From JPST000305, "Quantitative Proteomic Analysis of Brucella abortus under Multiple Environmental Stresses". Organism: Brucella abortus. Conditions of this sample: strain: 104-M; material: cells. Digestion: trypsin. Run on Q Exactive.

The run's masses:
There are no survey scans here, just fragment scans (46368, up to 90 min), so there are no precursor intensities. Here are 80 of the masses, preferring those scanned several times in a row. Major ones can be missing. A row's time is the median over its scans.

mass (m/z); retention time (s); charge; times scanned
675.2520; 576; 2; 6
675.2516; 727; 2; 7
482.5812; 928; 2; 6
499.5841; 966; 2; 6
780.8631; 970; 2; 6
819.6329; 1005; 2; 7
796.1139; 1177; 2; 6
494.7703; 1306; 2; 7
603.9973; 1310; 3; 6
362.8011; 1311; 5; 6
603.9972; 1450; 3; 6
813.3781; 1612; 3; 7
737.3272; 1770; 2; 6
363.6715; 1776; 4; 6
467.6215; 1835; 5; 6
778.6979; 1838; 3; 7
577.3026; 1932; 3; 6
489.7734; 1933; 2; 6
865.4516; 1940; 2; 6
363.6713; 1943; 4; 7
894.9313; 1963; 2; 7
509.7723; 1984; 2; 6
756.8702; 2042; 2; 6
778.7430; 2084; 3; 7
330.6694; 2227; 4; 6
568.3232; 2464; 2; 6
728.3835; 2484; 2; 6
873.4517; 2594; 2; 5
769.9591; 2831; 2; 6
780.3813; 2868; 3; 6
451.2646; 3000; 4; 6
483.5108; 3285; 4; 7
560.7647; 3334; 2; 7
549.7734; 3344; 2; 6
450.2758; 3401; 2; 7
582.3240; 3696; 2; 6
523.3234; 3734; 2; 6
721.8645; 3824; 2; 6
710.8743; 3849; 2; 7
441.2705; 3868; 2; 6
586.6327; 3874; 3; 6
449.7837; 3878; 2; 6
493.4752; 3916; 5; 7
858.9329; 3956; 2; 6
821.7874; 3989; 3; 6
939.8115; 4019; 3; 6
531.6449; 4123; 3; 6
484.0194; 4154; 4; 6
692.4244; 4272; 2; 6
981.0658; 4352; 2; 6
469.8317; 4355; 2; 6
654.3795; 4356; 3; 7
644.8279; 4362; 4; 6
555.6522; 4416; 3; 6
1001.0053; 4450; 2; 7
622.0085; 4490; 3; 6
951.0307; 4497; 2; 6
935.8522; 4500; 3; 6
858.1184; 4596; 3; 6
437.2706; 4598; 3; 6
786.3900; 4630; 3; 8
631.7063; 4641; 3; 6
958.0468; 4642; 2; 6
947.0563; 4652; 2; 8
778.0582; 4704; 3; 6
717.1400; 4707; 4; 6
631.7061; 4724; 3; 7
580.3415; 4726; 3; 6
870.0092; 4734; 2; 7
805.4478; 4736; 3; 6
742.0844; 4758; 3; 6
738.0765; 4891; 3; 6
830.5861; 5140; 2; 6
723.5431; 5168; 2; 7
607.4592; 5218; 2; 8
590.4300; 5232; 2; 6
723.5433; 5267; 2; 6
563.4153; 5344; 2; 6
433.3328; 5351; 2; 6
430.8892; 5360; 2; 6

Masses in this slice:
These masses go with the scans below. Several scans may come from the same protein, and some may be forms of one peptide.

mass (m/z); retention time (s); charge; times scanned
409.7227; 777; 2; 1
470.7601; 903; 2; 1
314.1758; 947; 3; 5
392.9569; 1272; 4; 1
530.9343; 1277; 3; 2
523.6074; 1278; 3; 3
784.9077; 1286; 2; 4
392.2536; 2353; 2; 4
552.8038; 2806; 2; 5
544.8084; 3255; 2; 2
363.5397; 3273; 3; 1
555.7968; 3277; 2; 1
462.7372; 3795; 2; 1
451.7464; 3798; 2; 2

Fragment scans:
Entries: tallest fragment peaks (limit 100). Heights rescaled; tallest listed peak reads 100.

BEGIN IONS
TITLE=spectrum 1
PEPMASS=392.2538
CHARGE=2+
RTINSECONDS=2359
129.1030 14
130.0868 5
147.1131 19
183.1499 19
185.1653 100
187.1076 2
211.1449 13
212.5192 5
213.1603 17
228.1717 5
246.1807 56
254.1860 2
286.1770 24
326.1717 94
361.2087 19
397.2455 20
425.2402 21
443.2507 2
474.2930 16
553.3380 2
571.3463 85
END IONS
Assigned peaks:
147.1131	y1 +K
246.1807	y2 +V
361.2087	y3 +D
474.2930	y4 +L
571.3463	y5 +P
286.1770	y5 2+
213.1603	b2 +LV
129.1030	y1-H2O
130.0868	y1-NH3
228.1717	y2-H2O
553.3380	y5-H2O
185.1653	a2
183.1499	int. PL-CO
211.1449	int. PL
326.1717	int. PLD
425.2402	int. VPLD
Candidate: LVPLDVK - 0.99
Source protein: Co-chaperonin GroES (groES, P0CB34)

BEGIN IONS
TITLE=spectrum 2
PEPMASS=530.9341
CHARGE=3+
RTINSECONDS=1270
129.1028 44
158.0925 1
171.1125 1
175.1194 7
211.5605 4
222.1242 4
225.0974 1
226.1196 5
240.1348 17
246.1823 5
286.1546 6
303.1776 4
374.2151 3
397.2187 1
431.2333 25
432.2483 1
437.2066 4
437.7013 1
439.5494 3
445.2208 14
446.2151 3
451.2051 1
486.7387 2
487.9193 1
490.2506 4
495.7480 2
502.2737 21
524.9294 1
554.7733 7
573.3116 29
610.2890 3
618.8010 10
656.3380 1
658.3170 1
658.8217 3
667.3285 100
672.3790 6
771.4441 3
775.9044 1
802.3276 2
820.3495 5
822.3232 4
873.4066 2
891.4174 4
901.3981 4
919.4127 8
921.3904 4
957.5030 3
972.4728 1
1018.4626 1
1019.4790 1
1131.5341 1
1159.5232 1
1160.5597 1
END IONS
Assigned peaks:
175.1194	y1 +R
303.1776	y3 +GA
374.2151	y4 +A
431.2333	y5 +G
502.2737	y6 +A
573.3116	y7 +A
672.3790	y8 +V
771.4441	y9 +V
490.2506	y11 2+ +GE(na)
554.7733	y12 2+ +E
618.8010	y13 2+ +Q
667.3285	y14 2+ +P
445.2208	y14 3+
487.9193	y15 3+ +K
820.3495	b7
919.4127	b8 +V
1160.5597	b11 +VAA
158.0925	y1-NH3
286.1546	y3-NH3
610.2890	y13-NH3 2+
658.3170	y14-H2O 2+
240.1348	b2-H2O
802.3276	b7-H2O
901.3981	b8-H2O
451.2051	b8-H2O 2+
891.4174	a8
524.9294	p-H2O 3+
171.1125	int. VA
226.1196	int. PQ
Candidate: EKPQEGEVVAAGAGAR, carrying a sodium ion in place of a proton (+21.982 Da) at an undetermined site - 0.90
Source protein: Co-chaperonin GroES (groES, P0CB34)

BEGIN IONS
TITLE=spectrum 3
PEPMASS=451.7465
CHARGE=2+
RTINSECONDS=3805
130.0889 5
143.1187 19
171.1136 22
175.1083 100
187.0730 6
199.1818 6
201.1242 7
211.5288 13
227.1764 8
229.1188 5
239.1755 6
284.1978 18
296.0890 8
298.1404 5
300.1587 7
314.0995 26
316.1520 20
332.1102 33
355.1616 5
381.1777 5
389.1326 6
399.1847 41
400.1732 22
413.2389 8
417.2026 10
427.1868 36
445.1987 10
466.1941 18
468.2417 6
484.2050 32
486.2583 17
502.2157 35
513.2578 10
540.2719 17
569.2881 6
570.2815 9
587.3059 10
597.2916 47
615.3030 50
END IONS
Assigned peaks:
175.1083	y2 +VG
332.1102	b3 +ESD
445.1987	b4 +I
615.3030	b6 +LG
314.0995	b3-H2O
427.1868	b4-H2O
540.2719	b5-H2O
597.2916	b6-H2O
587.3059	a6
143.1187	int. LG-CO
171.1136	int. LG
199.1818	int. IL-CO
201.1242	int. DI-CO
227.1764	int. IL
229.1188	int. DI
284.1978	int. ILG
298.1404	int. SDI-H2O
316.1520	int. SDI
Candidate: ESDILGIVG - 0.95
Source protein: Co-chaperonin GroES (groES, P0CB34)

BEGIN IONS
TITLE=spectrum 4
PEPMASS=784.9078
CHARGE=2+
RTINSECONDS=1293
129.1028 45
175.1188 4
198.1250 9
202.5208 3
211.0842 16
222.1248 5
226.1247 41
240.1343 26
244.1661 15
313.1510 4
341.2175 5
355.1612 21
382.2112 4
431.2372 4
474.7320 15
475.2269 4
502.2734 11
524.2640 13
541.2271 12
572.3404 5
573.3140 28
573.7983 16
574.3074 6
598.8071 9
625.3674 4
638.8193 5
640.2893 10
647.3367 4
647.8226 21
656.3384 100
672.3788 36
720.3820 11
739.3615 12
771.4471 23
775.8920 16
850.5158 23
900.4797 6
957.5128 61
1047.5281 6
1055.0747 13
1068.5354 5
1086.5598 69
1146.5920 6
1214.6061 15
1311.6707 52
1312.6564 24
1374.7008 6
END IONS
Against scan 2, the neutral mass is about 21.98 Da lighter. Recurring here: that scan's y1, y5, y6, y7, y8 and y9. Shifted by that mass, divided by the ion's charge: scan 2's y14 2+ to 656.3384.
Assigned peaks:
175.1188	y1 +R
431.2372	y5
502.2734	y6 +A
573.3140	y7 +A
672.3788	y8 +V
771.4471	y9 +V
900.4797	y10 +E
957.5128	y11 +G
1086.5598	y12 +E
1214.6061	y13 +Q
1311.6707	y14 +P
656.3384	y14 2+
720.3820	y15 2+ +K
1068.5354	y12-H2O
598.8071	y13-H2O 2+
647.3367	y14-H2O 2+
647.8226	y14-NH3 2+
240.1343	b2-H2O
775.8920	p-H2O 2+
341.2175	int. VVAA
355.1612	int. PQE
541.2271	int. PQEGE
640.2893	int. PQEGEV
Candidate: EKPQEGEVVAAGAGAR - 0.99
Source protein: Co-chaperonin GroES (groES, P0CB34)

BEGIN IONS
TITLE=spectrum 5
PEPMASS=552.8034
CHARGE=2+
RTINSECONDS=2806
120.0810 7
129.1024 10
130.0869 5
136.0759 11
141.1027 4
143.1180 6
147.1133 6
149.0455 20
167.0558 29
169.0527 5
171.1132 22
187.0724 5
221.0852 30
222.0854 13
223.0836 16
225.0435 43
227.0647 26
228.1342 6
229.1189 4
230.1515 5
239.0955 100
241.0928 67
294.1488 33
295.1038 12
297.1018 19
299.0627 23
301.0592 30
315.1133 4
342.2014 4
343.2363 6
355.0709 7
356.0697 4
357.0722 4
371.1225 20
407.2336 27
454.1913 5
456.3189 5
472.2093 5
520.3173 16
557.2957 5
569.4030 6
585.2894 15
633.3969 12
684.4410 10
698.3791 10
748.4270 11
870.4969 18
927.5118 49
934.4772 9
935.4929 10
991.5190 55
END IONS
Assigned peaks:
147.1133	y1 +K
294.1488	y2 +M(ox)
407.2336	y3 +I
520.3173	y4 +L
633.3969	y5 +L
748.4270	y6 +D
934.4772	y8 +GE
991.5190	y9 +G
171.1132	b2 +IG
228.1342	b3 +G
472.2093	b5 +ED
585.2894	b6 +L
698.3791	b7 +L
129.1024	y1-H2O
130.0869	y1-NH3
230.1515	y2-CH4SO
343.2363	y3-CH4SO
456.3189	y4-CH4SO
569.4030	y5-CH4SO
870.4969	y8-CH4SO
927.5118	y9-CH4SO
454.1913	b5-H2O
143.1180	a2
557.2957	a6
342.2014	int. DLL
Candidate: IGGEDLLIM(ox)K - 0.99
Source protein: Co-chaperonin GroES (groES, P0CB34)

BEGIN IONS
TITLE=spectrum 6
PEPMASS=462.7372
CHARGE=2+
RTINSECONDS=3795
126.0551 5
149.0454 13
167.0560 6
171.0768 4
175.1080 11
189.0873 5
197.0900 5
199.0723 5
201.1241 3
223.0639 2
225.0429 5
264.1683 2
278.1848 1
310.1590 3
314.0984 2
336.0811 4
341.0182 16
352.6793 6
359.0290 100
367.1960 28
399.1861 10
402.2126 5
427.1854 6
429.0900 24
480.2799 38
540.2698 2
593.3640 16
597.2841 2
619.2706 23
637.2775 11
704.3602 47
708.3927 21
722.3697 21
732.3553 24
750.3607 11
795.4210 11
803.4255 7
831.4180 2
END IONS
Assigned peaks: none made
Candidate: unidentified

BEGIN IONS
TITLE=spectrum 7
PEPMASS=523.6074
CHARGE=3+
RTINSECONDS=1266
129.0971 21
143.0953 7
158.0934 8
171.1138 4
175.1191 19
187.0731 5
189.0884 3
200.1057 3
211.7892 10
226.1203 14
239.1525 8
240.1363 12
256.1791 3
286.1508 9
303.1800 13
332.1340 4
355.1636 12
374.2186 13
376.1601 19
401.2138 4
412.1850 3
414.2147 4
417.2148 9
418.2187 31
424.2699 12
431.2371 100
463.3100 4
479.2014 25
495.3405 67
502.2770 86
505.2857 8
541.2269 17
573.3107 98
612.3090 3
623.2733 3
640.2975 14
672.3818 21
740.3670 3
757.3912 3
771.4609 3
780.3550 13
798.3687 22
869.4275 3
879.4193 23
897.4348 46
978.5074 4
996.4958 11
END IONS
Same neutral mass as scan 4, at another charge and at about the same time. The peaks in common include scan 4's y1, y5, y6, y7, y8 and y9.
Assigned peaks:
175.1191	y1 +R
303.1800	y3 +GA
374.2186	y4 +A
431.2371	y5 +G
502.2770	y6 +A
573.3107	y7 +A
672.3818	y8 +V
771.4609	y9 +V
612.3090	b5
798.3687	b7 +GE
897.4348	b8 +V
996.4958	b9 +V
158.0934	y1-NH3
286.1508	y3-NH3
414.2147	y5-NH3
240.1363	b2-H2O
780.3550	b7-H2O
879.4193	b8-H2O
978.5074	b9-H2O
171.1138	int. VA
187.0731	int. EG
200.1057	int. AAG
226.1203	int. PQ
355.1636	int. PQE
412.1850	int. PQEG
541.2269	int. PQEGE
640.2975	int. PQEGEV
Candidate: EKPQEGEVVAAGAGAR - 0.99
Source protein: Co-chaperonin GroES (groES, P0CB34)

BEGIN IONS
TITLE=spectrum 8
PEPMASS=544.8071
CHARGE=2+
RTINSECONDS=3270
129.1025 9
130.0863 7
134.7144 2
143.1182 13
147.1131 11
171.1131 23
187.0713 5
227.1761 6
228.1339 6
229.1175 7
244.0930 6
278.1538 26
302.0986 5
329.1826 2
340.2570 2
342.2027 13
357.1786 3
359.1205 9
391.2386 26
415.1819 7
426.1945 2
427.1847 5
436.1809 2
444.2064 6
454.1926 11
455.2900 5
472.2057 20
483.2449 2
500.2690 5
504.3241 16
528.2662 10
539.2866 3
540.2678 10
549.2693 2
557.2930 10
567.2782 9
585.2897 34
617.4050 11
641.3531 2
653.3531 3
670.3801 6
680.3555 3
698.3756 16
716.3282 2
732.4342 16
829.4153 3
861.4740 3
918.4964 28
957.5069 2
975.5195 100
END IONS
Relative to scan 5, the neutral mass is about 15.99 Da lighter. Shared peaks include scan 5's b2, b3, b5, b6, b7 and y1. Moved by the same mass: that scan's y2 to 278.1538, y3 to 391.2386, y4 to 504.3241, y5 to 617.4050, y6 to 732.4342.
Assigned peaks:
147.1131	y1 +K
278.1538	y2 +M
391.2386	y3 +I
504.3241	y4 +L
617.4050	y5 +L
732.4342	y6 +D
861.4740	y7 +E
918.4964	y8 +G
975.5195	y9 +G
171.1131	b2 +IG
228.1339	b3 +G
357.1786	b4 +E
472.2057	b5 +D
585.2897	b6 +L
698.3756	b7 +L
129.1025	y1-H2O
130.0863	y1-NH3
957.5069	y9-H2O
454.1926	b5-H2O
567.2782	b6-H2O
680.3555	b7-H2O
143.1182	a2
329.1826	a4
444.2064	a5
557.2930	a6
670.3801	a7
187.0713	int. GE
227.1761	int. LL
229.1175	int. DL
244.0930	int. GGE
302.0986	int. GED
342.2027	int. DLL
359.1205	int. GGED
415.1819	int. GEDL
455.2900	int. DLLI
Candidate: IGGEDLLIMK - 0.99
Source protein: Co-chaperonin GroES (groES, P0CB34)

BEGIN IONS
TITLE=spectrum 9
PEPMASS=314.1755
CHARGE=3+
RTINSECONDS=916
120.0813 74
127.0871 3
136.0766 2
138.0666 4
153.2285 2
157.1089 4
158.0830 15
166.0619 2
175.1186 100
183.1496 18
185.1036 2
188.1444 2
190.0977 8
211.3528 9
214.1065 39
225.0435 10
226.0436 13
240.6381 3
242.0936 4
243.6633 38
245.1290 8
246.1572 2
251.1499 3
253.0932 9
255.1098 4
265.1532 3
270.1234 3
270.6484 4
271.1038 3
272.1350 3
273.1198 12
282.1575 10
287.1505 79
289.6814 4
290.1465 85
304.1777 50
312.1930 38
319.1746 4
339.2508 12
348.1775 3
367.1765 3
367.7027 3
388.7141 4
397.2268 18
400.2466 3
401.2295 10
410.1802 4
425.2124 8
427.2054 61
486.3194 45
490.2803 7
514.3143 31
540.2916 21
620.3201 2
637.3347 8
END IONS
Assigned peaks:
175.1186	y1 +R
290.1465	y2 +D
427.2054	y3 +H
214.1065	y3 2+
540.2916	y4 +L
270.6484	y4 2+
319.1746	y5 2+ +P
397.2268	y6 2+ +R
265.1532	y6 3+
304.1777	b2 +FR
401.2295	b3 +P
514.3143	b4 +L
157.1089	y1-H2O
272.1350	y2-H2O
273.1198	y2-NH3
410.1802	y3-NH3
620.3201	y5-NH3
388.7141	y6-NH3 2+
287.1505	b2-NH3
486.3194	a4
251.1499	int. LH
253.0932	int. HD
120.0813	imm F
Candidate: FRPLHDR - 0.99
Source protein: Co-chaperonin GroES (groES, P0CB34)

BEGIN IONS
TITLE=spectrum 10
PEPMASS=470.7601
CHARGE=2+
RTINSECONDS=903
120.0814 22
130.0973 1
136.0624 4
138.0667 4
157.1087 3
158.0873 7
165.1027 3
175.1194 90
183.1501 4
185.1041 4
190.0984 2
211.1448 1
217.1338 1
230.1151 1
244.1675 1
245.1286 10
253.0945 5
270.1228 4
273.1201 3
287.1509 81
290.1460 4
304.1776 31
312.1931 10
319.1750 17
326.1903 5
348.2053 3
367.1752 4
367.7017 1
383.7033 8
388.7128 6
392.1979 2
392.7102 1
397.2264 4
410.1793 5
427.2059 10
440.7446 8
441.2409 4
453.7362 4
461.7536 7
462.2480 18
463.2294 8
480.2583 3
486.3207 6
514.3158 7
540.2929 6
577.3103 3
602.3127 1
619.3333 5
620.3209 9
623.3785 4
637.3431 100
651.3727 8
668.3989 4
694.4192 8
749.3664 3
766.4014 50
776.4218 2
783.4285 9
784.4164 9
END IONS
Same neutral mass as scan 9, in a different charge state and at about the same time. Recurring here: scan 9's b2, b4, y1, y2, y3, y4, y5 2+ and y6 2+.
Assigned peaks:
175.1194	y1 +R
290.1460	y2 +D
427.2059	y3 +H
540.2929	y4 +L
637.3431	y5 +P
319.1750	y5 2+
397.2264	y6 2+ +R
304.1776	b2 +FR
514.3158	b4 +PL
651.3727	b5 +H
326.1903	b5 2+
766.4014	b6 +D
383.7033	b6 2+
157.1087	y1-H2O
273.1201	y2-NH3
410.1793	y3-NH3
619.3333	y5-H2O
620.3209	y5-NH3
776.4218	y6-NH3
388.7128	y6-NH3 2+
287.1509	b2-NH3
486.3207	a4
623.3785	a5
461.7536	p-H2O 2+
462.2480	p-NH3 2+
183.1501	int. PL-CO
211.1448	int. PL
253.0945	int. HD
348.2053	int. PLH
463.2294	int. PLHD
120.0814	imm F
Candidate: FRPLHDR - 0.99
Source protein: Co-chaperonin GroES (groES, P0CB34)

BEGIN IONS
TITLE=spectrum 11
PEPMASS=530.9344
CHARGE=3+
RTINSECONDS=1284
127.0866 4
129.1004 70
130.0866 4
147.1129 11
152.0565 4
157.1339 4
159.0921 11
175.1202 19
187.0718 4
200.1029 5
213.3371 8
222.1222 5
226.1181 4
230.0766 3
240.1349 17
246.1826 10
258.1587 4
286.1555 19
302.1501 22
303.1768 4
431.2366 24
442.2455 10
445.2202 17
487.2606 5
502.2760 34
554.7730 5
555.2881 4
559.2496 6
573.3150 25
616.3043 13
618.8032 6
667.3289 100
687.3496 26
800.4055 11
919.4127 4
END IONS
Same precursor as scan 2 and at about the same time. A modification may sit on another residue here, which would move the fragments between the two sites. Shared peaks include scan 2's y3, y5, y6, y7, y12 2+, y13 2+, y14 2+ and y14 3+.
Assigned peaks:
175.1202	y1 +R
303.1768	y3 +GA
431.2366	y5 +GA
502.2760	y6 +A
573.3150	y7 +A
554.7730	y12 2+
618.8032	y13 2+ +Q
667.3289	y14 2+ +P
445.2202	y14 3+
919.4127	b8
286.1555	y3-NH3
240.1349	b2-H2O
187.0718	int. GE
200.1029	int. AAG
226.1181	int. PQ
Candidate: EKPQEGEVVAAGAGAR, carrying a sodium ion in place of a proton (+21.982 Da) at an undetermined site - 0.90
Source protein: Co-chaperonin GroES (groES, P0CB34)

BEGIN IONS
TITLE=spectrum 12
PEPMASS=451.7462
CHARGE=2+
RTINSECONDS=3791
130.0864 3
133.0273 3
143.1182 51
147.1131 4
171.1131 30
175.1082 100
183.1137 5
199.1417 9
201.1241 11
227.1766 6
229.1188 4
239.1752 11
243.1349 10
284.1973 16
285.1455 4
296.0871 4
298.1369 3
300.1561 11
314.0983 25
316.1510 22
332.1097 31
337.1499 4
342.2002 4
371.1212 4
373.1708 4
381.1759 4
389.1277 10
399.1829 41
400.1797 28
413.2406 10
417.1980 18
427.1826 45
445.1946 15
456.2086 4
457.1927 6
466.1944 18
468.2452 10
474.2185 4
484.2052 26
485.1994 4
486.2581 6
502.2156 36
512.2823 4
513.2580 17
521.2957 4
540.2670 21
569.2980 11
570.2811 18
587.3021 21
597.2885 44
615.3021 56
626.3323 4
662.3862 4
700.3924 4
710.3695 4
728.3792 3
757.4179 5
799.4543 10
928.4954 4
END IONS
Same precursor as scan 3 and at about the same time. The peaks in common include that scan's b3, b4, b6 and y2.
Assigned peaks:
175.1082	y2 +VG
332.1097	b3 +ESD
445.1946	b4 +I
615.3021	b6 +LG
728.3792	b7 +I
314.0983	b3-H2O
427.1826	b4-H2O
540.2670	b5-H2O
597.2885	b6-H2O
710.3695	b7-H2O
417.1980	a4
587.3021	a6
700.3924	a7
284.1973	int. ILG
316.1510	int. SDI
342.2002	int. DIL
Candidate: ESDILGIVG - 0.95
Source protein: Co-chaperonin GroES (groES, P0CB34)

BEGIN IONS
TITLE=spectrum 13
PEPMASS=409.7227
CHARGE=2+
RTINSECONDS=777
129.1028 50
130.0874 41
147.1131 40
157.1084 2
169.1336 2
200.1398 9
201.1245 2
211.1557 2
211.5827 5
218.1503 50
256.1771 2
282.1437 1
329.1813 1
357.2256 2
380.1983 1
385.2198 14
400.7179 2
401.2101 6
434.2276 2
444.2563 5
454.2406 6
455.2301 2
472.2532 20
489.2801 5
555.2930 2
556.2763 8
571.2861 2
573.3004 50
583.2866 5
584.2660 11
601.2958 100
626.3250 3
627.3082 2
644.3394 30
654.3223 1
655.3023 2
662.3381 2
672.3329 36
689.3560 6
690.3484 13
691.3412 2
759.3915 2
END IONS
Assigned peaks:
147.1131	y1 +K
218.1503	y2 +A
434.2276	y4 +SE
662.3381	y6 +VE
256.1771	b2 +RV
385.2198	b3 +E
472.2532	b4 +S
601.2958	b5 +E
672.3329	b6 +A
129.1028	y1-H2O
130.0874	y1-NH3
200.1398	y2-H2O
201.1245	y2-NH3
329.1813	y3-H2O
454.2406	b4-H2O
455.2301	b4-NH3
583.2866	b5-H2O
584.2660	b5-NH3
654.3223	b6-H2O
655.3023	b6-NH3
357.2256	a3
444.2563	a4
573.3004	a5
644.3394	a6
400.7179	p-H2O 2+
401.2101	p-NH3 2+
Candidate: RVESEAK - 0.99
Source protein: Co-chaperonin GroES (groES, P0CB34)

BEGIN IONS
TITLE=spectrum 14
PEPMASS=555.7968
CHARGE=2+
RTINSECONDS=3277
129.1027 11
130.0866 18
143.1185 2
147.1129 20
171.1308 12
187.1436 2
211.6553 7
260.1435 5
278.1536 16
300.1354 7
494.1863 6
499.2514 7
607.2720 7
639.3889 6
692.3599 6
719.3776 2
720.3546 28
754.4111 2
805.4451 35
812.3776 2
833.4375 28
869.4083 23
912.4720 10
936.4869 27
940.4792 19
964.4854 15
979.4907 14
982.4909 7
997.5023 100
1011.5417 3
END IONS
Against scan 8, the neutral mass is about 21.98 Da heavier. The peaks in common include that scan's y1 and y2. Moved by the same mass: that scan's b5 to 494.1863, b6 to 607.2720, b7 to 720.3546, y6 to 754.4111, y8 to 940.4792.
Assigned peaks:
147.1129	y1 +K
278.1536	y2 +M
754.4111	y6
940.4792	y8 +GE
997.5023	y9 +G
499.2514	y9 2+
494.1863	b5
607.2720	b6 +L
720.3546	b7 +L
833.4375	b8 +I
964.4854	b9 +M
129.1027	y1-H2O
130.0866	y1-NH3
260.1435	y2-H2O
979.4907	y9-H2O
143.1185	a2
692.3599	a7
805.4451	a8
936.4869	a9
Candidate: IGGEDLLIMK + a sodium ion in place of a proton (+21.982 Da) (site open) - 0.90
Source protein: Co-chaperonin GroES (groES, P0CB34)

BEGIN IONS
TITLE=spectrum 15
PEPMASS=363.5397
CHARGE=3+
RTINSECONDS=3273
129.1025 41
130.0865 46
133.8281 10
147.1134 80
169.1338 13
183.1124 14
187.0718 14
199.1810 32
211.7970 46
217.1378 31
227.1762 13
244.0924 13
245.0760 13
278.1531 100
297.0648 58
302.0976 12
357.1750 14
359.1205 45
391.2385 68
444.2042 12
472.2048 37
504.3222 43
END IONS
The same neutral mass as scan 8, at another charge and at about the same time. The peaks in common include that scan's b4, b5, y1, y2, y3 and y4.
Assigned peaks:
147.1134	y1 +K
278.1531	y2 +M
391.2385	y3 +I
504.3222	y4 +L
357.1750	b4
472.2048	b5 +D
129.1025	y1-H2O
130.0865	y1-NH3
187.0718	int. GE
199.1810	int. LL-CO
227.1762	int. LL
244.0924	int. GGE
245.0760	int. ED
302.0976	int. GED
359.1205	int. GGED
Candidate: IGGEDLLIMK - 0.99
Source protein: Co-chaperonin GroES (groES, P0CB34)

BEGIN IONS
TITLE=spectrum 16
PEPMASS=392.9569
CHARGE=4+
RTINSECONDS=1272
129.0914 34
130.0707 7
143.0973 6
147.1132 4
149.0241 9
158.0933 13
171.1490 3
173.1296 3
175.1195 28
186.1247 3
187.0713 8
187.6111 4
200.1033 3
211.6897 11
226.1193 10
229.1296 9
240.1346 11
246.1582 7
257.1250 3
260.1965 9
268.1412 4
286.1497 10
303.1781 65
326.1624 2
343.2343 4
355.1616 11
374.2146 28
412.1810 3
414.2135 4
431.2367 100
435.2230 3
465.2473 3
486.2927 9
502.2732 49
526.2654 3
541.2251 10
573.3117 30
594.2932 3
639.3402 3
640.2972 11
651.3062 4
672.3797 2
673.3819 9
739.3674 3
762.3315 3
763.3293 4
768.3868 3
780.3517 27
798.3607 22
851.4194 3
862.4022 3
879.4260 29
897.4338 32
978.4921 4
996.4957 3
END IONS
The same neutral mass as scan 7, at another charge and at about the same time. Shared peaks include that scan's b9, y1, y3, y4, y5, y6, y7 and y8.
Assigned peaks:
175.1195	y1 +R
246.1582	y2 +A
303.1781	y3 +G
374.2146	y4 +A
187.6111	y4 2+
431.2367	y5 +G
502.2732	y6 +A
573.3117	y7 +A
672.3797	y8 +V
798.3607	b7
897.4338	b8 +V
996.4957	b9 +V
158.0933	y1-NH3
229.1296	y2-NH3
286.1497	y3-NH3
414.2135	y5-NH3
240.1346	b2-H2O
465.2473	b4-H2O
594.2932	b5-H2O
651.3062	b6-H2O
326.1624	b6-H2O 2+
780.3517	b7-H2O
879.4260	b8-H2O
978.4921	b9-H2O
187.0713	int. EG
200.1033	int. AAG
226.1193	int. PQ
257.1250	int. AGAG
355.1616	int. PQE
412.1810	int. PQEG
541.2251	int. PQEGE
640.2972	int. PQEGEV
Candidate: EKPQEGEVVAAGAGAR - 0.99
Source protein: Co-chaperonin GroES (groES, P0CB34)

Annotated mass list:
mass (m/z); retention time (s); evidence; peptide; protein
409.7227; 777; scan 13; RVESEAK; groES
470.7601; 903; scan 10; FRPLHDR; groES
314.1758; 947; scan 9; FRPLHDR; groES
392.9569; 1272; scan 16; EKPQEGEVVAAGAGAR; groES
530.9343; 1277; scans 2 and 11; EKPQEGEVVAAGAGAR + a sodium ion in place of a proton (+21.982 Da) (site open); groES
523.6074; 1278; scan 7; EKPQEGEVVAAGAGAR; groES
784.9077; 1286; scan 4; EKPQEGEVVAAGAGAR; groES
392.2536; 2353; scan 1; LVPLDVK; groES
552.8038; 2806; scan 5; IGGEDLLIM(ox)K; groES
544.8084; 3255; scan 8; IGGEDLLIMK; groES
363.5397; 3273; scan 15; IGGEDLLIMK; groES
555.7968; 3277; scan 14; IGGEDLLIMK and a sodium ion in place of a proton (+21.982 Da), position not fixed by the fragments; groES
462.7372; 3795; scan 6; no label; -
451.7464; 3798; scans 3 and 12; ESDILGIVG; groES

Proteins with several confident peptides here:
- Scans 1, 2, 3, 4, 5, 7, 8, 9, 10, 11, 12, 13, 14, 15 and 16: 6 peptides of Co-chaperonin GroES (groES, P0CB34). These scans cover residues 6-12, 17-23, 36-51, 57-63 and 80-98 of its 98 residues.